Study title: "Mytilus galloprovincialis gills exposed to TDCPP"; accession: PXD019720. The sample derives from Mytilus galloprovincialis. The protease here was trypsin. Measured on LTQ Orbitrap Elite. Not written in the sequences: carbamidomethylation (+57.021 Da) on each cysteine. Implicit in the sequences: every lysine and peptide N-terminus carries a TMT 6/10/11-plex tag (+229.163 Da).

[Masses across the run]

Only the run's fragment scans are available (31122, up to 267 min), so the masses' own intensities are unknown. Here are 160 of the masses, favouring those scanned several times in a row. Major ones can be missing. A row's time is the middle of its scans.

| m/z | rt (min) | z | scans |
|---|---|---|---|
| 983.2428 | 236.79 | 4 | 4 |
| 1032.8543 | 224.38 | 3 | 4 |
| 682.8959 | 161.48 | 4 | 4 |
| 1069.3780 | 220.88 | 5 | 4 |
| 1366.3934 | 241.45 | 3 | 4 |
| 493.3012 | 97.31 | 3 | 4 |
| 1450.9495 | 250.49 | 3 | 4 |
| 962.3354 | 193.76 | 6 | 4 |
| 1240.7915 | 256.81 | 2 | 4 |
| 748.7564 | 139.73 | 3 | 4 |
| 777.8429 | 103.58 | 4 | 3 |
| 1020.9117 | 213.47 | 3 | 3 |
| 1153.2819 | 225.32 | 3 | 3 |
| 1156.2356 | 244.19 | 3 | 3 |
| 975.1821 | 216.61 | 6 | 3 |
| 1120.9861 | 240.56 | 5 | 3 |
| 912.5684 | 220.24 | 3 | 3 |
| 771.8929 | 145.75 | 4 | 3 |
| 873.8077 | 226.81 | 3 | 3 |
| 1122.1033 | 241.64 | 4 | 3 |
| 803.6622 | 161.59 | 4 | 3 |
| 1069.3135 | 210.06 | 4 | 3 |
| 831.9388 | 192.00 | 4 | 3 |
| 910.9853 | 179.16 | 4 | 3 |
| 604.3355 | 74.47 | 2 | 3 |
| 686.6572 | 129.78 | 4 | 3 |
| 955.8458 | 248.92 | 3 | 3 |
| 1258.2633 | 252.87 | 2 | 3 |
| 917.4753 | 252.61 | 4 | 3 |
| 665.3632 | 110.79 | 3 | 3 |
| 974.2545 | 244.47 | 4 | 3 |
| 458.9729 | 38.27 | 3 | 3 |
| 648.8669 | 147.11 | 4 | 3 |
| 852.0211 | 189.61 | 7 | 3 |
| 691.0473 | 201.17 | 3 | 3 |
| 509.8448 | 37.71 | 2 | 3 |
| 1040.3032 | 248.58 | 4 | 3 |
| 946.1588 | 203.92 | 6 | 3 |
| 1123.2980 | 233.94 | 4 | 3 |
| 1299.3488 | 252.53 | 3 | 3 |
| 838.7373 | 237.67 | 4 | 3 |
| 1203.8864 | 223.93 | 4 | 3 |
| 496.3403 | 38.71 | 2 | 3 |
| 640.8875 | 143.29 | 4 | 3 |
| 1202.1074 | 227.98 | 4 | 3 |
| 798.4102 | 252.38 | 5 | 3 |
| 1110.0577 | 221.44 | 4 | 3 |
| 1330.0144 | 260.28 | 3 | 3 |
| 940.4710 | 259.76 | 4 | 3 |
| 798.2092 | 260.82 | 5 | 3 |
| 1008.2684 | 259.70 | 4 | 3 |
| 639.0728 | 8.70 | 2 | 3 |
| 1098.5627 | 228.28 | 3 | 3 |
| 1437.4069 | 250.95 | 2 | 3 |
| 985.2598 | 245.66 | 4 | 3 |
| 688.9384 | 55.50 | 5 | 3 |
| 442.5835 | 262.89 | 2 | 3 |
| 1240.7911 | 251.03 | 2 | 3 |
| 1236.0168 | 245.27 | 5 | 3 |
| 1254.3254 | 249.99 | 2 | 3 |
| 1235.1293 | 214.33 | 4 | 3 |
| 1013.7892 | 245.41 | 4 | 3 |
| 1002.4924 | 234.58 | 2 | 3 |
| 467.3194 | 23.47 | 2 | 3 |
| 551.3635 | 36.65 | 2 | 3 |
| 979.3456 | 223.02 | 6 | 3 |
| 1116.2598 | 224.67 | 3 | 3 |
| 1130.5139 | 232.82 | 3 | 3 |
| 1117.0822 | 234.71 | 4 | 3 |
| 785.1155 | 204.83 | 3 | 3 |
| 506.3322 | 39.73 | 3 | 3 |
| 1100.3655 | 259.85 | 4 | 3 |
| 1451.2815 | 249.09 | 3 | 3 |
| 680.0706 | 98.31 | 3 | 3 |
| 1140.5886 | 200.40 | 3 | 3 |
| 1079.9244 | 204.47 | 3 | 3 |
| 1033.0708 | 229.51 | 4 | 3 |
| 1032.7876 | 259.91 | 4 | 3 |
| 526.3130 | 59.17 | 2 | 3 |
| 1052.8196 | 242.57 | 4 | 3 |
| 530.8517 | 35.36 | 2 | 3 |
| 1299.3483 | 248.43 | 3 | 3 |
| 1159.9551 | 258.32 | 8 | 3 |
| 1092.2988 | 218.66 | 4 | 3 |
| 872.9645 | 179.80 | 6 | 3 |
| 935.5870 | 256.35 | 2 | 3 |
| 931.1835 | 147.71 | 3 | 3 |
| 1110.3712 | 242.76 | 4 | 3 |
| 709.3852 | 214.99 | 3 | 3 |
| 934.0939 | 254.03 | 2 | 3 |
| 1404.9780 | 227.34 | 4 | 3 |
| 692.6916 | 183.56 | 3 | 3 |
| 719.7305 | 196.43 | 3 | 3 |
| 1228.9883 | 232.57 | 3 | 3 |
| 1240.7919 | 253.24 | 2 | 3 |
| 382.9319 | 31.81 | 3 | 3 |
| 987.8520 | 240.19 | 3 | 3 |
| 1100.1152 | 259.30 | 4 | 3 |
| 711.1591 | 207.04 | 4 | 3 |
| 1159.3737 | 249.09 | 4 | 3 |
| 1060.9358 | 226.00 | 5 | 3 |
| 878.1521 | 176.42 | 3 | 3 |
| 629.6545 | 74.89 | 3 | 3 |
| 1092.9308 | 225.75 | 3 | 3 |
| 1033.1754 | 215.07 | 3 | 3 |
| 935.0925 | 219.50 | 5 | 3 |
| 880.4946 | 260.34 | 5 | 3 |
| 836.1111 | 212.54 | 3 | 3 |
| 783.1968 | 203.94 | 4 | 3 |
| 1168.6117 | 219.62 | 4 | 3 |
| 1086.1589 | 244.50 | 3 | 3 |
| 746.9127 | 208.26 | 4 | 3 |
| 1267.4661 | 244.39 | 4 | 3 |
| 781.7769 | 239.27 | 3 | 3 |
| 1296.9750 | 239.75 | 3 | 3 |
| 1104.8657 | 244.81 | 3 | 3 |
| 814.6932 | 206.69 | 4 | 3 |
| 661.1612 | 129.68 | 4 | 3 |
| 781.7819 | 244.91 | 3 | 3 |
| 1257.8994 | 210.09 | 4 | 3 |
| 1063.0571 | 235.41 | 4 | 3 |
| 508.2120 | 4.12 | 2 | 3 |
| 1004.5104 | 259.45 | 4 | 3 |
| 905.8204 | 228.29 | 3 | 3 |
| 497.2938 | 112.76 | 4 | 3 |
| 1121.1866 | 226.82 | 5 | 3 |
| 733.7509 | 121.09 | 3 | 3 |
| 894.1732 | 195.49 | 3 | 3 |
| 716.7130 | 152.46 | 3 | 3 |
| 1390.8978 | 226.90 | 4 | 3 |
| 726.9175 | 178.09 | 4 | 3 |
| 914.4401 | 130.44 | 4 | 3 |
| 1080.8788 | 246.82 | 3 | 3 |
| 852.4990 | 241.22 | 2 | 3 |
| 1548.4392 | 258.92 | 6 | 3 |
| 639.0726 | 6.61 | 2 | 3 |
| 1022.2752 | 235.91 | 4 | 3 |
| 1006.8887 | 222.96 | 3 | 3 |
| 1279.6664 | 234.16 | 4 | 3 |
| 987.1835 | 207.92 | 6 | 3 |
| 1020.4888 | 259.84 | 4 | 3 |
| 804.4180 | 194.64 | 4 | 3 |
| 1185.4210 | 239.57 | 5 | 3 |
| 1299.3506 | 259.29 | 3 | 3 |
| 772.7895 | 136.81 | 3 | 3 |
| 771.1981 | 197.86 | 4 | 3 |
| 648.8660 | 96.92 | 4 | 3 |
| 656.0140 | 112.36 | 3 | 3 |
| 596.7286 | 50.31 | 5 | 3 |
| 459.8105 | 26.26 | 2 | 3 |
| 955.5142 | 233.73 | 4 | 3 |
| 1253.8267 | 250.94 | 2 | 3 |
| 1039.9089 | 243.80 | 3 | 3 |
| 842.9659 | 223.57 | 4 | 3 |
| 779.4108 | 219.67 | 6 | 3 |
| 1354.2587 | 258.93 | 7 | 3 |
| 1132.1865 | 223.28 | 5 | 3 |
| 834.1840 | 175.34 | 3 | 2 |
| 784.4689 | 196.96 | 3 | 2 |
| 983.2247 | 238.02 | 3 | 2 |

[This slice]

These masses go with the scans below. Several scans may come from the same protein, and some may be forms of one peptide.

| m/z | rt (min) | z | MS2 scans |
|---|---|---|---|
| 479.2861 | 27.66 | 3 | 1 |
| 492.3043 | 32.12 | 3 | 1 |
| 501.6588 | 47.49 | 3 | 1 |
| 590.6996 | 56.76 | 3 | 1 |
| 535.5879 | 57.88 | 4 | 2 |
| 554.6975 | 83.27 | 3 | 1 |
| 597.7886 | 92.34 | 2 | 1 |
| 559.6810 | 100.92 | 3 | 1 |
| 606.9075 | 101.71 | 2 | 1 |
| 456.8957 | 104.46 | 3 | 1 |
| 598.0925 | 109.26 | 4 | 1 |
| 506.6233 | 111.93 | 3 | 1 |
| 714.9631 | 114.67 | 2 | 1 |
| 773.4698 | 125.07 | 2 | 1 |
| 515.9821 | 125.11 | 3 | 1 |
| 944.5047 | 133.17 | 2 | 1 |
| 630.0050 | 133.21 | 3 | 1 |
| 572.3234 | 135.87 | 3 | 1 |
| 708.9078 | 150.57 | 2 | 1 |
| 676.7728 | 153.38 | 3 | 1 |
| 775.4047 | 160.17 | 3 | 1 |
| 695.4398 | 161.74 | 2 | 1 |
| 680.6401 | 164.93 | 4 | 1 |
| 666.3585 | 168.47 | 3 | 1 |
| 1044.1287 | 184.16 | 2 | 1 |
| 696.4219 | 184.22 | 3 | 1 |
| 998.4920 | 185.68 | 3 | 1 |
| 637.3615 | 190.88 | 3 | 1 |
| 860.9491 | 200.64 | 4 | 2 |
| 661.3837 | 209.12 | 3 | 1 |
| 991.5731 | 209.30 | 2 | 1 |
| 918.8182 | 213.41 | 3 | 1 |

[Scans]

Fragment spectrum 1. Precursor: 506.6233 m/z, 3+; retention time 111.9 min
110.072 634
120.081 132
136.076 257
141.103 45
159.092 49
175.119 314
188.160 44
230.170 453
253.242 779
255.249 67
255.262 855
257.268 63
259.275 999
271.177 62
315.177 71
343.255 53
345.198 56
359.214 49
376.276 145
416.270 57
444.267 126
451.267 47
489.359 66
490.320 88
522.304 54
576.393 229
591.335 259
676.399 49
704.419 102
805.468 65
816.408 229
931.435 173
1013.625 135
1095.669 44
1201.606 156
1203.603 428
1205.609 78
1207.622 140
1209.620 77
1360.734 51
Shortlist:
#1 KDYMAYLR	0.90
Peaks accounted for:
mz,ion
230.17,whole tag
175.12,y1
136.08,imm Y
816.41,y6
931.44,y7
271.18,y2-NH3
522.30,y4
451.27,y3

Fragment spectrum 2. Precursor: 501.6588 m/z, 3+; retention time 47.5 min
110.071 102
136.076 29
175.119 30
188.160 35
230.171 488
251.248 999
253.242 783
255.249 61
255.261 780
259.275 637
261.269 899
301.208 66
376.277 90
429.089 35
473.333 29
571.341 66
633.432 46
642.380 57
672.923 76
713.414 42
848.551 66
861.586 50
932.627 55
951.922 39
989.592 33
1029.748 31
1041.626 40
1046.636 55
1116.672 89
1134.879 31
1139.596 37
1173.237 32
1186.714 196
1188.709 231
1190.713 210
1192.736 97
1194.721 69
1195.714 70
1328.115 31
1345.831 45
Shortlist:
#1 AGAAAAAGKK	0.80
Peaks accounted for:
mz,ion
230.17,whole tag
376.28,y1
301.21,b1
571.34,b5
642.38,b6
932.63,y5
861.59,y4
713.41,b7

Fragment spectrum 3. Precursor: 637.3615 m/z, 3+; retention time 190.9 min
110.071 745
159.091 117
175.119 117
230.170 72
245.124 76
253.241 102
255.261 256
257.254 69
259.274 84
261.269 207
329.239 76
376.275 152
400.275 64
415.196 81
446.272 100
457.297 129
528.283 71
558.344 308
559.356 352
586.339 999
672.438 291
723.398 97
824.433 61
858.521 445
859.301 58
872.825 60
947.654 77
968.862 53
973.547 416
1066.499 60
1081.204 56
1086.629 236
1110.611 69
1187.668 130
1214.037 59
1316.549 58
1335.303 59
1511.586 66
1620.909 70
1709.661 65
Shortlist:
#1 VAGEHTLDWLLAISR	0.99
Peaks accounted for:
mz,ion
586.34,b4
110.07,imm H
858.52,y7
973.55,y8
559.36,y5
558.34,a4
672.44,y6
1086.63,y9
1187.67,y10
457.30,b3
175.12,y1
159.09,imm W
446.27,y4
723.40,b5
415.20,internal LDW
245.12,y2-NH3
329.24,b1
230.17,whole tag
528.28,internal LDWL
400.28,b2

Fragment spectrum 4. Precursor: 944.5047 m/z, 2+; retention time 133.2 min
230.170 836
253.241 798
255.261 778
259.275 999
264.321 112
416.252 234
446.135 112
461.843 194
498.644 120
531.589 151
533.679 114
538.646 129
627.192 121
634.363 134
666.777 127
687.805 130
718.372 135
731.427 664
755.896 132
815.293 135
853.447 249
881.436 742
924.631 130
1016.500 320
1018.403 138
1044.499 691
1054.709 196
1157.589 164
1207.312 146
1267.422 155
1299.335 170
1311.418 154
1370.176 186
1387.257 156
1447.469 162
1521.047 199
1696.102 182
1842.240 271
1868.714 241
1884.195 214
Shortlist:
#1 WTGSGYYLPSGNK	0.99
Peaks accounted for:
mz,ion
230.17,whole tag
881.44,b6
1044.50,b7
731.43,y5
1016.50,a7
853.45,a6
416.25,b1
1157.59,b8
718.37,b5
634.36,y4

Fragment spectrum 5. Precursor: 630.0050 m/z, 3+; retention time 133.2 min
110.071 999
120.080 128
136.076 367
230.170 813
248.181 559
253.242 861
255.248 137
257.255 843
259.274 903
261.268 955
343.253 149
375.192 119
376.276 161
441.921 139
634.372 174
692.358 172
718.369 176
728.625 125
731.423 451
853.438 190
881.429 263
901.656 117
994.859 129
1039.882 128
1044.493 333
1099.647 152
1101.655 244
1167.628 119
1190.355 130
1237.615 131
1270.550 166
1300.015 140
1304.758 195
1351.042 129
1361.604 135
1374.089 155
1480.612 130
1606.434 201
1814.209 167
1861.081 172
The same neutral mass as scan 4, at another charge and at about the same time. Recurring here: that scan's b5, b6, b7, y4 and y5.
Shortlist:
#1 WTGSGYYLPSGNK	0.99
Peaks accounted for:
mz,ion
230.17,whole tag
731.42,y5
136.08,imm Y
1044.49,b7
881.43,b6
853.44,a6
718.37,b5
634.37,y4
376.28,y1

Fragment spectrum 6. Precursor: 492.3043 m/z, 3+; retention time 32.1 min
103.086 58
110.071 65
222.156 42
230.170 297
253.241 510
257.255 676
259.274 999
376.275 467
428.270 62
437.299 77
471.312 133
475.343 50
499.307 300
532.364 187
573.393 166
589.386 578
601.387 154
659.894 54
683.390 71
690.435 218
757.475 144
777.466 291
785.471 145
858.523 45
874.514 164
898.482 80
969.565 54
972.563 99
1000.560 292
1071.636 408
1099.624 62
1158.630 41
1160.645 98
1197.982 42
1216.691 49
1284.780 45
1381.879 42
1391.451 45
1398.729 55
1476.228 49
Shortlist: unknown

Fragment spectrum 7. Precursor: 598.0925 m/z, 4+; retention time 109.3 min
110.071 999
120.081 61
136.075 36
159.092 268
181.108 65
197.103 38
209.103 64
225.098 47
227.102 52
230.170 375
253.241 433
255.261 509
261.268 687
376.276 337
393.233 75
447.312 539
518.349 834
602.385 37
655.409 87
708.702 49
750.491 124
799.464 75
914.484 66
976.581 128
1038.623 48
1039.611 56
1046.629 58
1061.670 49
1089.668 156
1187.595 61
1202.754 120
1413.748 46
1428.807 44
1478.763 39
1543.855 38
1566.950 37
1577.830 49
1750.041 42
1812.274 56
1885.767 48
Shortlist:
#1 YKPEIIWSDGSHAAK	0.99
Peaks accounted for:
mz,ion
110.07,imm H
518.35,y3
447.31,y2
230.17,whole tag
376.28,y1
159.09,imm W
1089.67,b5
976.58,b4
750.49,b2
1202.75,b6
655.41,y4
799.46,y6
393.23,b1
914.48,y7
181.11,internal HA-CO
209.10,internal HA
1187.60,y9
227.10,internal PE
1061.67,a5
225.10,internal SH
197.10,internal SH-CO
136.08,imm Y

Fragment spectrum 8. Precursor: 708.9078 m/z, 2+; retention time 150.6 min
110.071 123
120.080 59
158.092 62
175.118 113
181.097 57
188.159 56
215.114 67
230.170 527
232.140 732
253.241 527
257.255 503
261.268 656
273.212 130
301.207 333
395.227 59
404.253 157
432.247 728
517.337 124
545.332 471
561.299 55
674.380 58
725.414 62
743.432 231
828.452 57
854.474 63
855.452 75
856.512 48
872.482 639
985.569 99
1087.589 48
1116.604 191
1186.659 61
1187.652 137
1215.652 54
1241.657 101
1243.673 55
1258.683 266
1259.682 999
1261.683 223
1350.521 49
Shortlist:
#1 AMIPTLTLDGR	0.99
Peaks accounted for:
mz,ion
232.14,y2
432.25,b2
872.48,y8
230.17,whole tag
545.33,b3
301.21,b1
743.43,b5
1116.60,y10
404.25,a2
273.21,a1
517.34,a3
175.12,y1
985.57,y9
855.45,y8-NH3
215.11,y2-NH3
854.47,y8-H2O
158.09,y1-NH3
725.41,b5-H2O
674.38,y6
561.30,y5
856.51,b6

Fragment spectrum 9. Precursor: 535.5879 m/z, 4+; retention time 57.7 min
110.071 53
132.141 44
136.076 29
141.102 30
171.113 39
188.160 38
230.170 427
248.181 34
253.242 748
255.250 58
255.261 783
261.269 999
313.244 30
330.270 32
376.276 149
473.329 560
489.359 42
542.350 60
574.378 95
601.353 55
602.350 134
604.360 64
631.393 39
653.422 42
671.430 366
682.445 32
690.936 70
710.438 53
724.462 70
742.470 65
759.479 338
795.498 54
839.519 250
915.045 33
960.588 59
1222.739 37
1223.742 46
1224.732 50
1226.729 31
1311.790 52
Shortlist:
#1 GKDPSKPAPTPK	0.99
Peaks accounted for:
mz,ion
473.33,y2
230.17,whole tag
671.43,y4
759.48,b3
839.52,y6
376.28,y1
574.38,y3
724.46,y5-H2O
690.94,y9^2
742.47,y5
542.35,internal PSK
710.44,internal PSKPA
653.42,y4-H2O

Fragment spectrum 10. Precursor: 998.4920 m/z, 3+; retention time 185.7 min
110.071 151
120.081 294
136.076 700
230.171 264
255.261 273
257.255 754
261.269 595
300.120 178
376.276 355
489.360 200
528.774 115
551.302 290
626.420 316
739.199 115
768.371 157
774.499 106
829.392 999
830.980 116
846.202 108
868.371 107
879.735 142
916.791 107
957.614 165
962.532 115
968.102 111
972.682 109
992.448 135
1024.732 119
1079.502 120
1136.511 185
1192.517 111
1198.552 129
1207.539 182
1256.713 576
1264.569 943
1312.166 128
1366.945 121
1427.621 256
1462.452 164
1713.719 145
Shortlist:
#1 YSAYDYSGAGYFYPSDLAFHIK	0.99
Peaks accounted for:
mz,ion
829.39,b5
1264.57,b10
136.08,imm Y
1256.71,y9
376.28,y1
626.42,y3
120.08,imm F
551.30,b3
230.17,whole tag
1427.62,b11
489.36,y2
1136.51,b8
1207.54,b9
300.12,internal PSD
957.61,y6
110.07,imm H
992.45,b6
1079.50,b7

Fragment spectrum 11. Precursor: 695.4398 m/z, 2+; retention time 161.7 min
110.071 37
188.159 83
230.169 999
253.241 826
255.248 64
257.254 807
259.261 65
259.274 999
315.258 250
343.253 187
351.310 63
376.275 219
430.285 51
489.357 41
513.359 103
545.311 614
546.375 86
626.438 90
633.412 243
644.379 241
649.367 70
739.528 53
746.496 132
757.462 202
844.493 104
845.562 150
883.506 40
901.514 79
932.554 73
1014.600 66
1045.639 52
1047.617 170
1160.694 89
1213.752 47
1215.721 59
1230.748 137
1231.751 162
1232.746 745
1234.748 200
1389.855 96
Shortlist:
#1 LSDVLSGLK	0.99
Peaks accounted for:
mz,ion
230.17,whole tag
545.31,b3
315.26,a1
633.41,y4
644.38,b4
376.28,y1
757.46,b5
343.25,b1
1047.62,y8
845.56,y6
746.50,y5
844.49,b6
546.38,y3
901.51,b7
1014.60,b8
430.29,b2
489.36,y2
883.51,b7-H2O
Likely co-fragmented peptide: ILGLIESGK (2+, m/z 694.45): b3 513.36, b4 626.44, y4 649.37, b5 739.53, y7 932.55, y8 1045.64

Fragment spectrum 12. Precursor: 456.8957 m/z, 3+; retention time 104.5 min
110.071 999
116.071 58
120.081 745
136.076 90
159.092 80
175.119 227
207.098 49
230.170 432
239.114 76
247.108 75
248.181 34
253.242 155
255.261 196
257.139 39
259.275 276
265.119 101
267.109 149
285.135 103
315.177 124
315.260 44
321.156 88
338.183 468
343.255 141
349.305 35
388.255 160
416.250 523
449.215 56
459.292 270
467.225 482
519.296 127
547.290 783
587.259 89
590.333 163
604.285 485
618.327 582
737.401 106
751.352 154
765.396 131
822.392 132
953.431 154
Shortlist:
#1 WMAFHEYR	0.99
Peaks accounted for:
mz,ion
110.07,imm H
547.29,b2
120.08,imm F
618.33,b3
416.25,b1
604.29,y4
467.23,y3
338.18,y2
230.17,whole tag
175.12,y1
590.33,a3
388.26,a1
953.43,y7
751.35,y5
267.11,internal HE
822.39,y6
765.40,b4
519.30,a2
737.40,a4
285.14,internal FH
136.08,imm Y
587.26,y4-NH3
321.16,y2-NH3
159.09,imm W
239.11,internal HE-CO
449.22,y3-H2O
257.14,internal FH-CO

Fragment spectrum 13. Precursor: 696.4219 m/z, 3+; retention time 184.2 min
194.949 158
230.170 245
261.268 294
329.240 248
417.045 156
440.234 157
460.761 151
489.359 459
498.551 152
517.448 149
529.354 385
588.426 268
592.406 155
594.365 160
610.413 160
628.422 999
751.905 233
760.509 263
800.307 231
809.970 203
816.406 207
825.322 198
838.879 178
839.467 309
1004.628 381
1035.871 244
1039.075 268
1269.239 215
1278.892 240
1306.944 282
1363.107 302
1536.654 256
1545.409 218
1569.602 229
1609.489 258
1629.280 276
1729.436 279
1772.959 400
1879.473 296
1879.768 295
Shortlist:
#1 VLSVPEQTPFTAVLK	0.99
Peaks accounted for:
mz,ion
628.42,b4
489.36,y2
529.35,b3
1004.63,y7
588.43,y3
760.51,y5
329.24,b1
230.17,whole tag
610.41,b4-H2O

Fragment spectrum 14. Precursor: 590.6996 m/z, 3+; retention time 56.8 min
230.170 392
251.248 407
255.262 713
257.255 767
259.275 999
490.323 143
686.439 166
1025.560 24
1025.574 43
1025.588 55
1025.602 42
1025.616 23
Shortlist:
#1 SAKPAGNPVNK	0.90
Peaks accounted for:
mz,ion
230.17,whole tag
686.44,y4
490.32,y2
1025.59,y8

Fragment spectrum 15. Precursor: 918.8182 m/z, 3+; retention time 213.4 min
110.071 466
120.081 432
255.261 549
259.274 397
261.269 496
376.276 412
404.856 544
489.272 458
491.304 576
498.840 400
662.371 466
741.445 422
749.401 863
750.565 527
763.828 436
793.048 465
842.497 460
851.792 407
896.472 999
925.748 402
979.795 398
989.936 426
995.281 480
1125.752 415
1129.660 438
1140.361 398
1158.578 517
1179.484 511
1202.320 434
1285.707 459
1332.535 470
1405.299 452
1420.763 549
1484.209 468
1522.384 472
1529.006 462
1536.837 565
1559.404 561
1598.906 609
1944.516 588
Shortlist:
#1 DFGLSFPESSVQELFTHIDK	0.90
Peaks accounted for:
mz,ion
896.47,b6
749.40,b5
491.30,y2
662.37,b4
110.07,imm H
842.50,y5
120.08,imm F
741.45,y4
376.28,y1

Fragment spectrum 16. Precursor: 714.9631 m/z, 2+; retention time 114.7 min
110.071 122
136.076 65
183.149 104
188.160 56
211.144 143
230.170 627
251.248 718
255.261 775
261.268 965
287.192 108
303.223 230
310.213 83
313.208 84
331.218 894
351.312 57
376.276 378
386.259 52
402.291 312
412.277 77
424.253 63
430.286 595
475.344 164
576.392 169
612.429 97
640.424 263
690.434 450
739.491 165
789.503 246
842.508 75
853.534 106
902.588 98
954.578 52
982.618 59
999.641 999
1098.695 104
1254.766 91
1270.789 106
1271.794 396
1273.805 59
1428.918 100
Shortlist:
#1 TVPLVNTVK	0.99
Peaks accounted for:
mz,ion
999.64,y7
331.22,b1
230.17,whole tag
430.29,b2
690.43,y4
376.28,y1
402.29,a2
640.42,b4
789.50,y5
303.22,a1
576.39,y3
739.49,b5
475.34,y2
211.14,internal PL
853.53,b6
183.15,internal PL-CO
1428.92,parent
902.59,y6
612.43,a4
310.21,internal VPL
412.28,b2-H2O
424.25,internal PLVN
982.62,y7-NH3
954.58,b7

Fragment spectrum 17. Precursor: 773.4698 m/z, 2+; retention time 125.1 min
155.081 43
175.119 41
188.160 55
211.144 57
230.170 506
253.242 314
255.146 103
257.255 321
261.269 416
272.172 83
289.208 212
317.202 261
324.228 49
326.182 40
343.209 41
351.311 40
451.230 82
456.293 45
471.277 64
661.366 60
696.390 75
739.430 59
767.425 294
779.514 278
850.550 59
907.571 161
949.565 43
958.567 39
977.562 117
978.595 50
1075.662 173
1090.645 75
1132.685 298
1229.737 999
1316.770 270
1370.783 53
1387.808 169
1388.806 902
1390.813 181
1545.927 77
Shortlist:
#1 SPGPAGAPLILAPR	0.99
Peaks accounted for:
mz,ion
1229.74,y13
230.17,whole tag
1132.69,y12
767.43,b7
779.51,y7
317.20,b1
289.21,a1
1075.66,y11
907.57,y9
977.56,b9
255.15,y2-NH3
272.17,y2
451.23,internal PGPAGA
1545.93,parent
696.39,b6
1090.65,b10
471.28,b3
850.55,y8
739.43,a7
211.14,internal PL
324.23,internal PLI
456.29,y4
155.08,internal PG
949.57,a9
343.21,y3
175.12,y1
326.18,y3-NH3

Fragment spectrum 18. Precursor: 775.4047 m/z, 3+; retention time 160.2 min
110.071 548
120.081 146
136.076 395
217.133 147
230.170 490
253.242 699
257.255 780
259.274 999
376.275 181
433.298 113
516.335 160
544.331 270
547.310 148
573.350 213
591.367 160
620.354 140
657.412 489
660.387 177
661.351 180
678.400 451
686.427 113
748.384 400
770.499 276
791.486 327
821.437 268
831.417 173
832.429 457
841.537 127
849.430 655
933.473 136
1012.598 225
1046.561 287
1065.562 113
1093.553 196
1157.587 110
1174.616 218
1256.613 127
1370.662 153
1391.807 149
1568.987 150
Shortlist:
#1 GPYNSTPFYNYLSGTGK	0.99
Peaks accounted for:
mz,ion
849.43,b6
230.17,whole tag
832.43,y13^2
678.40,y5
748.38,b5
136.08,imm Y
791.49,y6
821.44,a6
573.35,y4-H2O
1093.55,b8
376.28,y1
661.35,b4
660.39,y5-H2O
831.42,b6-H2O
591.37,y4
516.34,y3-H2O
1370.66,b10
547.31,b3
120.08,imm F
1256.61,b9
1065.56,a8
433.30,y2
Likely co-fragmented peptide: SINLLAGNHQITPDQIFGR (3+, m/z 775.10): b3 544.33, y5 620.35, b4 657.41, b5 770.50, b6 841.54, b8 1012.60, y9 1046.56, y10 1174.62

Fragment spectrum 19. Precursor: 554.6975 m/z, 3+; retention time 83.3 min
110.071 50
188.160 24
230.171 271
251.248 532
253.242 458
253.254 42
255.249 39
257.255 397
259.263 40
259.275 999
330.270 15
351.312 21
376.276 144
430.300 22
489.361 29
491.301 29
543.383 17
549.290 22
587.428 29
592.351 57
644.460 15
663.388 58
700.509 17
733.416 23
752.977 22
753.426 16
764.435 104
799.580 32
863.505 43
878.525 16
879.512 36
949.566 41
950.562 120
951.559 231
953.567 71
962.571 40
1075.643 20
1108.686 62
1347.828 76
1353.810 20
Shortlist:
#1 KLVVTEGTK	0.40
Peaks accounted for:
mz,ion
230.17,whole tag
376.28,y1
764.44,y5
663.39,y4
863.51,y6
962.57,y7
799.58,b3
587.43,b1
700.51,b2

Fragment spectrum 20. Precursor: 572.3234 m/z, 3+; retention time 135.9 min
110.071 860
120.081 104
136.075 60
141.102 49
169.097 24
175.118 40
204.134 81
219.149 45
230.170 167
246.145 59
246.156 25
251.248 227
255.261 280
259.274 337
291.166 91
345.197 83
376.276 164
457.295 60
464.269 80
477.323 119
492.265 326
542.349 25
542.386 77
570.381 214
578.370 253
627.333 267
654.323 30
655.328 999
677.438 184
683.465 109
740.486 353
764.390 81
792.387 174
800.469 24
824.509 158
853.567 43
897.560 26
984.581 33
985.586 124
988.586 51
Shortlist:
#1 DFYHVFVTTK	0.99
Peaks accounted for:
mz,ion
655.33,b3
110.07,imm H
492.27,b2
627.33,a3
578.37,y3
677.44,y4
792.39,b4
230.17,whole tag
376.28,y1
824.51,y5
477.32,y2
120.08,imm F
345.20,b1
764.39,a4
464.27,a2
136.08,imm Y

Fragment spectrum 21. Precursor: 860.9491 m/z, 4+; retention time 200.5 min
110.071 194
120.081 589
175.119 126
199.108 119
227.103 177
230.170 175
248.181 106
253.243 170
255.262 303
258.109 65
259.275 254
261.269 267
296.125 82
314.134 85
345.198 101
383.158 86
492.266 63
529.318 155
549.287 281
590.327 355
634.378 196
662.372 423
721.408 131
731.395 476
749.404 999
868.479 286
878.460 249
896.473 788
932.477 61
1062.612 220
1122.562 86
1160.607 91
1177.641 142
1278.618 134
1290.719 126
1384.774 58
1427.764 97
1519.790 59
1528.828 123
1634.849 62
Compared with scan 15, the neutral mass is about 686.33 Da heavier. Recurring here: that scan's b4, b5 and b6. Shifted by that mass: scan 15's y1 to 1062.61 (y8 here), y2 to 1177.64 (y9 here), y5 to 1528.83 (y12 here).
Shortlist:
#1 DFGLSFPESSVQELFTHIDKDGSGTIR	0.99
Peaks accounted for:
mz,ion
749.40,b5
896.47,b6
120.08,imm F
731.40,b5-H2O
662.37,b4
590.33,y6
868.48,a6
549.29,b3
878.46,b6-H2O
1062.61,y8
634.38,a4
110.07,imm H
227.10,internal PE
230.17,whole tag
1177.64,y9
1278.62,b10-H2O
721.41,a5
175.12,y1
1290.72,y10
1528.83,y12
199.11,internal PE-CO
345.20,b1
1160.61,y9-NH3
1122.56,b8
314.13,internal PES
296.13,internal PES-H2O
258.11,internal QE
492.27,b2

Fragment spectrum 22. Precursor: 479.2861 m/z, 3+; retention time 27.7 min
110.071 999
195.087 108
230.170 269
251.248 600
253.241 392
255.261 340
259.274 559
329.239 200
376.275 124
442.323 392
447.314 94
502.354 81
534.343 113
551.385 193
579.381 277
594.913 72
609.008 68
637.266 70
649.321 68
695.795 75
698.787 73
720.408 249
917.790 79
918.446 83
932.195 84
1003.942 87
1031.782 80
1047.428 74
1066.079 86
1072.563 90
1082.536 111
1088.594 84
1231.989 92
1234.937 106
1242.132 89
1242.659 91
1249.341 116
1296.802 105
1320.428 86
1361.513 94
Shortlist:
#1 VLHHGESAK	0.95
Peaks accounted for:
mz,ion
110.07,imm H
442.32,b2
579.38,b3
230.17,whole tag
720.41,y5
329.24,b1
551.39,a3
376.28,y1
534.34,y3
447.31,y2

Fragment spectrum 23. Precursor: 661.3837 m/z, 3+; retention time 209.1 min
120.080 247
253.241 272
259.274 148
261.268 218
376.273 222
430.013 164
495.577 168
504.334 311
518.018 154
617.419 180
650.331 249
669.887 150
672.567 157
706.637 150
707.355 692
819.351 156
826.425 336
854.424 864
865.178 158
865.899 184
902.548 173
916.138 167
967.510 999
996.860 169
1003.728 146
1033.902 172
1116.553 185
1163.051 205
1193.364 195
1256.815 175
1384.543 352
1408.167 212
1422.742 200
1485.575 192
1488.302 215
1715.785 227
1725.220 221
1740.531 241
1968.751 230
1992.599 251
Shortlist:
#1 DFASGFLIGEVLQK	0.99
Peaks accounted for:
mz,ion
967.51,b7
854.42,b6
707.36,b5
826.43,a6
504.33,y2
650.33,b4
120.08,imm F
376.27,y1
617.42,y3
902.55,y6

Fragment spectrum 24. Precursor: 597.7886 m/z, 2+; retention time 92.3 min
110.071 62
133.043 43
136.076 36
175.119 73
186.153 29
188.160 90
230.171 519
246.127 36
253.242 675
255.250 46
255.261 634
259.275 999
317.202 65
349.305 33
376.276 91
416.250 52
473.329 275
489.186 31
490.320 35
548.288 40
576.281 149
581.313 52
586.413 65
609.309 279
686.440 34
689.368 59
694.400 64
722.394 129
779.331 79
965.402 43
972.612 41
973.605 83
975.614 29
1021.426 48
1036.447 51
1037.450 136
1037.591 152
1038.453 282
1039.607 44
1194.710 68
Shortlist:
#1 WCLCGNR	0.40
Peaks accounted for:
mz,ion
230.17,whole tag
576.28,b2
779.33,y6
175.12,y1
689.37,b3
416.25,b1
133.04,imm C(cam)
548.29,a2
489.19,y4-NH3

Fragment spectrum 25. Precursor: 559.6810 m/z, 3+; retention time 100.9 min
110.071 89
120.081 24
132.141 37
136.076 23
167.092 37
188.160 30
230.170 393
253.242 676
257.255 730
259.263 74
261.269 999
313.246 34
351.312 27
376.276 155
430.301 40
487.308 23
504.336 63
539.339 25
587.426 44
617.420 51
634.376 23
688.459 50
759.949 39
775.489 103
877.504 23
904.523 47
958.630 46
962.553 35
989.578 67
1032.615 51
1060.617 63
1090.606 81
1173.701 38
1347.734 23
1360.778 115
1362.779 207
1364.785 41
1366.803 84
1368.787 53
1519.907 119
Shortlist:
#1 KWESALQK	0.99
Peaks accounted for:
mz,ion
230.17,whole tag
376.28,y1
775.49,y5
1090.61,y7
989.58,b4
1060.62,b5
504.34,y2
617.42,y3
688.46,y4
904.52,y6
587.43,b1
1173.70,b6
487.31,y2-NH3

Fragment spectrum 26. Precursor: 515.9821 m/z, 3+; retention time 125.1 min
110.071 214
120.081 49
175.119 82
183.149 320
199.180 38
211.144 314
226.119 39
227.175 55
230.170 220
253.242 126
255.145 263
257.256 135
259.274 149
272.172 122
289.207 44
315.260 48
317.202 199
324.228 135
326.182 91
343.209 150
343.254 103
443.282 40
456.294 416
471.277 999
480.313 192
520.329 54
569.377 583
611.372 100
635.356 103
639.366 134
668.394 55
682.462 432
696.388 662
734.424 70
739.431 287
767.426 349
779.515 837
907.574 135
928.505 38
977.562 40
Same neutral mass as scan 17, in a different charge state and at about the same time. Recurring here: scan 17's b7, b9, y1, y2, y3, y4, y7 and y9.
Shortlist:
#1 SPGPAGAPLILAPR	0.99
Peaks accounted for:
mz,ion
471.28,b3
779.52,y7
696.39,b6
569.38,y5
682.46,y6
456.29,y4
767.43,b7
183.15,internal PL-CO
211.14,internal PL
739.43,a7
255.15,y2-NH3
230.17,whole tag
317.20,b1
343.21,y3
907.57,y9
324.23,internal PLI
639.37,b5
272.17,y2
611.37,a5
326.18,y3-NH3
175.12,y1
227.18,internal LI
668.39,a6
289.21,a1
977.56,b9
443.28,a3
226.12,internal GPA
199.18,internal LI-CO

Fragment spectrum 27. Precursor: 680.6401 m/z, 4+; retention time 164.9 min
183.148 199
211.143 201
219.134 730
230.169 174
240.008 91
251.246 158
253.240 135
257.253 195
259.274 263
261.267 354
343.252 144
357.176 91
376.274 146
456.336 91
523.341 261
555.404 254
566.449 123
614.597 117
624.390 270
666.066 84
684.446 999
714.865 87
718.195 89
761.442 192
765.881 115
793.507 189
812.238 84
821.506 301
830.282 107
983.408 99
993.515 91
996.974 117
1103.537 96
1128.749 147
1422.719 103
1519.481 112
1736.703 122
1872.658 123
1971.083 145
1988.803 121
Shortlist:
#1 ILVEHPLIQDIVQACHTFK	0.99
Peaks accounted for:
mz,ion
684.45,b4
821.51,b5
624.39,y3
523.34,y2
555.40,b3
761.44,y4
793.51,a5
230.17,whole tag
376.27,y1
343.25,b1
1103.54,y7-NH3
456.34,b2
357.18,internal IQD

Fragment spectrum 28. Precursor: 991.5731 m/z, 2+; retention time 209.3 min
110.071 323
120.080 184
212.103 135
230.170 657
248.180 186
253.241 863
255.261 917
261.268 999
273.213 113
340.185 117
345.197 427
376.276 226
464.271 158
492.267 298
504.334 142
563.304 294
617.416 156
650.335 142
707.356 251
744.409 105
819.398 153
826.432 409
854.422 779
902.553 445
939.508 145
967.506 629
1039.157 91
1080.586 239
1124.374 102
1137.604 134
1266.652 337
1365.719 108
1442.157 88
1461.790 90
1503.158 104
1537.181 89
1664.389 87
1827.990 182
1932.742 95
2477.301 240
The same neutral mass as scan 23, at another charge and at about the same time. Shared peaks include scan 23's b4, b5, b6, b7, y1, y2, y3 and y6.
Shortlist:
#1 DFASGFLIGEVLQK	0.99
Peaks accounted for:
mz,ion
854.42,b6
230.17,whole tag
967.51,b7
902.55,y6
345.20,b1
826.43,a6
1266.65,b10
492.27,b2
563.30,b3
707.36,b5
1080.59,b8
376.28,y1
120.08,imm F
464.27,a2
617.42,y3
939.51,a7
504.33,y2
650.34,b4
1137.60,b9
1365.72,b11

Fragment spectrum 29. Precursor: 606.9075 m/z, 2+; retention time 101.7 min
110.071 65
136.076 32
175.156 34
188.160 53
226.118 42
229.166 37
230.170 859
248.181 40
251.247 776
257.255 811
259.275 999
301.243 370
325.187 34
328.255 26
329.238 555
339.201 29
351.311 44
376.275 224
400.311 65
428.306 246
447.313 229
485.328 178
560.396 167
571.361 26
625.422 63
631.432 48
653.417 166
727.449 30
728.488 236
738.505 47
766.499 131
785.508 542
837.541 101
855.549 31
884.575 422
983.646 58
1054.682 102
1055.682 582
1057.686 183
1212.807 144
Shortlist:
#1 VVGPALAK	0.99
Peaks accounted for:
mz,ion
230.17,whole tag
329.24,b1
785.51,y6
884.58,y7
301.24,a1
428.31,b2
728.49,y5
447.31,y2
376.28,y1
485.33,b3
560.40,y3
653.42,b5
1212.81,parent
766.50,b6
837.54,b7
400.31,a2
625.42,a5
631.43,y4
738.51,a6
226.12,internal GPA
325.19,internal VGPA
339.20,internal GPAL

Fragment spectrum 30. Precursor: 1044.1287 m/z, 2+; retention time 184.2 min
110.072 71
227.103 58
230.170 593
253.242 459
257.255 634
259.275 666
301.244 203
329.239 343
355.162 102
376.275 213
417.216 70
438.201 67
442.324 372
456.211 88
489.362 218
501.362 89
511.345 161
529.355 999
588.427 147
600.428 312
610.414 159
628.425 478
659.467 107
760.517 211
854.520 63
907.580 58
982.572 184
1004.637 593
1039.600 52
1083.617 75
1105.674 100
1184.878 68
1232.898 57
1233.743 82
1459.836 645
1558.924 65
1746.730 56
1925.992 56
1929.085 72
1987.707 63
The same neutral mass as scan 13, at another charge and at about the same time. Shared peaks include scan 13's b1, b3, b4, y2, y3, y5 and y7.
Shortlist:
#1 VLSVPEQTPFTAVLK	0.99
Peaks accounted for:
mz,ion
529.36,b3
1459.84,y11
230.17,whole tag
1004.64,y7
628.43,b4
442.32,b2
329.24,b1
600.43,a4
489.36,y2
376.28,y1
760.52,y5
301.24,a1
982.57,b7
511.35,b3-H2O
610.41,b4-H2O
588.43,y3
659.47,y4
355.16,internal PEQ
1105.67,y8
501.36,a3
456.21,internal PEQT
1233.74,y9
1083.62,b8
417.22,internal PFTA
1558.92,y12
854.52,b6
907.58,y6
227.10,internal PE

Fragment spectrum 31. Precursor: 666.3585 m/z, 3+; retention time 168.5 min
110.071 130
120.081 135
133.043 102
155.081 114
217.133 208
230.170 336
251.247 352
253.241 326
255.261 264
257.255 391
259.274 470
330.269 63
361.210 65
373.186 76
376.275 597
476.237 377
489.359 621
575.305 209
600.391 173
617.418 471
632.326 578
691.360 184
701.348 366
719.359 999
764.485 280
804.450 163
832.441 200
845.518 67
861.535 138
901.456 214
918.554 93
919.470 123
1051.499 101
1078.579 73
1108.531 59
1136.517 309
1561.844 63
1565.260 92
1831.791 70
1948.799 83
Shortlist:
#1 MDVGSLSCGPFQIK	0.99
Peaks accounted for:
mz,ion
719.36,b5
489.36,y2
376.28,y1
632.33,b4
617.42,y3
476.24,b2
701.35,b5-H2O
230.17,whole tag
1136.52,b9
764.49,y4
901.46,b7-H2O
575.31,b3
832.44,b6
691.36,a5
600.39,y3-NH3
804.45,a6
861.54,y5
120.08,imm F
919.47,b7
155.08,internal GP
133.04,imm C(cam)
918.55,y6
373.19,internal PFQ
1078.58,y7
361.21,b1
1108.53,a9

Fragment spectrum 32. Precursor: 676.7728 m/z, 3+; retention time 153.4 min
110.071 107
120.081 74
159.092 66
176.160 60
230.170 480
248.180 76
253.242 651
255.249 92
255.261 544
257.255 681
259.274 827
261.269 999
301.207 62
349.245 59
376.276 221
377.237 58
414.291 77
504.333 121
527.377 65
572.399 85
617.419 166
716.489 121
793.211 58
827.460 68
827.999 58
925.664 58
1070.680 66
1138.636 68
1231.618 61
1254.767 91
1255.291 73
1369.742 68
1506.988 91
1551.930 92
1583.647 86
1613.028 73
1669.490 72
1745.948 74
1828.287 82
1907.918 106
Shortlist:
#1 ALLKDAEIVIQK	0.90
Peaks accounted for:
mz,ion
230.17,whole tag
376.28,y1
617.42,y3
504.33,y2
716.49,y4
414.29,b2
527.38,b3
301.21,b1

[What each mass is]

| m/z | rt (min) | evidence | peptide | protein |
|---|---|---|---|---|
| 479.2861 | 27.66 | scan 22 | VLHHGESAK | Sperm flagellar protein 2 (A0A8B6BM01) |
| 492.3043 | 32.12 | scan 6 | unknown | - |
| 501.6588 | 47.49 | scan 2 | AGAAAAAGKK (uncertain) | Sperm flagellar protein 2 (A0A8B6BM01), if the peptide is right |
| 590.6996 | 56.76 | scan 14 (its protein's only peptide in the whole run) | SAKPAGNPVNK | Small ribosomal subunit protein eS24 (A0A8B6BL09) (rests on one peptide) |
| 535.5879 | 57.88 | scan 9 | GKDPSKPAPTPK | Sperm flagellar protein 2 (A0A8B6BM01) |
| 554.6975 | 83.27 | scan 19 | KLVVTEGTK (only a guess) | - |
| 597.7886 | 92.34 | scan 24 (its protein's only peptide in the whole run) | WCLCGNR (only a guess) | WSC domain-containing protein (A0A8B6EF31), if the peptide is right (rests on one peptide) |
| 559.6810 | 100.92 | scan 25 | KWESALQK | Dynein regulatry complex protein 1 (A0A8B6DGU4) |
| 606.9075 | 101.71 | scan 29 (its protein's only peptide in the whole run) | VVGPALAK | Methylglutaconyl-CoA hydratase (A0A8B6DNE4) (rests on one peptide) |
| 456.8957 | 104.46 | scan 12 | WMAFHEYR | Uncharacterized protein (A0A8B6FB62) |
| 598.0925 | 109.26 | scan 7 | YKPEIIWSDGSHAAK | alpha-L-fucosidase (A0A8B6HR56) |
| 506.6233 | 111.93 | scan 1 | KDYMAYLR | Sperm flagellar protein 2 (A0A8B6BM01) |
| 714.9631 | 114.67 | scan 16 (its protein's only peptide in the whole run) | TVPLVNTVK | Reverse transcriptase domain-containing protein (A0A8B6BZ12) (rests on one peptide) |
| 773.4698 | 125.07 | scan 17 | SPGPAGAPLILAPR | Protein quaking (A0A8B6EVJ5) |
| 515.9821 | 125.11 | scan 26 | SPGPAGAPLILAPR | Protein quaking (A0A8B6EVJ5) |
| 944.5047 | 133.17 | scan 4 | WTGSGYYLPSGNK | Uncharacterized protein (A0A8B6FB62) |
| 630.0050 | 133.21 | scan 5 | WTGSGYYLPSGNK | Uncharacterized protein (A0A8B6FB62) |
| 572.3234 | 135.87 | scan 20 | DFYHVFVTTK | F-box protein 36 (A0A8B6GJP2) |
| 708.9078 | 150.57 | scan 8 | AMIPTLTLDGR | Protein quaking (A0A8B6EVJ5) |
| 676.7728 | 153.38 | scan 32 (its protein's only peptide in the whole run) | ALLKDAEIVIQK | Myosin XVIII (A0A8B6FHP7) (rests on one peptide) |
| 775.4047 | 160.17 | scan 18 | GPYNSTPFYNYLSGTGK | Uncharacterized protein (A0A8B6FB62) |
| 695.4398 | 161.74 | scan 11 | LSDVLSGLK | Dynein regulatry complex protein 1 (A0A8B6DGU4) |
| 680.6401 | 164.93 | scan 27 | ILVEHPLIQDIVQACHTFK | Sperm flagellar protein 2 (A0A8B6BM01) |
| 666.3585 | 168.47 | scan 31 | MDVGSLSCGPFQIK | lysozyme (A0A8B6D5E9) |
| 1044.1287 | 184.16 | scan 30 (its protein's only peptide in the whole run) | VLSVPEQTPFTAVLK | Ubiquitin-fold modifier 1 (A0A8B6EHJ9) (rests on one peptide) |
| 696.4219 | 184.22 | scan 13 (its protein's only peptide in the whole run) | VLSVPEQTPFTAVLK | Ubiquitin-fold modifier 1 (A0A8B6EHJ9) (rests on one peptide) |
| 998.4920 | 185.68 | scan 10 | YSAYDYSGAGYFYPSDLAFHIK | EF-hand domain-containing protein (A0A8B6HUJ9) |
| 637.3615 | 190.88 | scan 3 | VAGEHTLDWLLAISR | F-box protein 36 (A0A8B6GJP2) |
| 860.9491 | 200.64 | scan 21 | DFGLSFPESSVQELFTHIDKDGSGTIR | EF-hand domain-containing protein (A0A8B6ELY9) |
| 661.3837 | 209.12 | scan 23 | DFASGFLIGEVLQK | Sperm flagellar protein 2 (A0A8B6BM01) |
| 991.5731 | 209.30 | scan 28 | DFASGFLIGEVLQK | Sperm flagellar protein 2 (A0A8B6BM01) |
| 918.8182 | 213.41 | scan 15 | DFGLSFPESSVQELFTHIDK | EF-hand domain-containing protein (A0A8B6ELY9) |

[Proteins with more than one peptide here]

- Scans 1, 9, 22, 23, 27 and 28: 5 peptides of Sperm flagellar protein 2 (MGAL_10B022787, A0A8B6BM01). These scans cover residues 21-34, 670-681, 1078-1085, 1797-1805 and 1845-1863 of its 1887 residues. Scan 2 may belong here too.
- Scans 3 and 20: 2 peptides of F-box protein 36 (MGAL_10B004627, A0A8B6GJP2). These scans cover residues 28-37 and 81-95 of its 187 residues.
- Scans 4, 5, 12 and 18: 3 peptides of Uncharacterized protein (MGAL_10B034925, A0A8B6FB62). These scans cover residues 18-34, 51-58 and 122-134 of its 171 residues.
- Scans 8, 17 and 26: 2 peptides of Protein quaking (MGAL_10B065331, A0A8B6EVJ5). These scans cover residues 202-212 and 289-302 of its 387 residues.
- Scans 11 and 25: 2 peptides of Dynein regulatry complex protein 1 (MGAL_10B004609, A0A8B6DGU4). These scans cover residues 127-134 and 331-339 of its 735 residues.
- Scans 15 and 21: 2 peptides of EF-hand domain-containing protein (MGAL_10B017415, A0A8B6ELY9). These scans cover residues 24-50 of its 161 residues.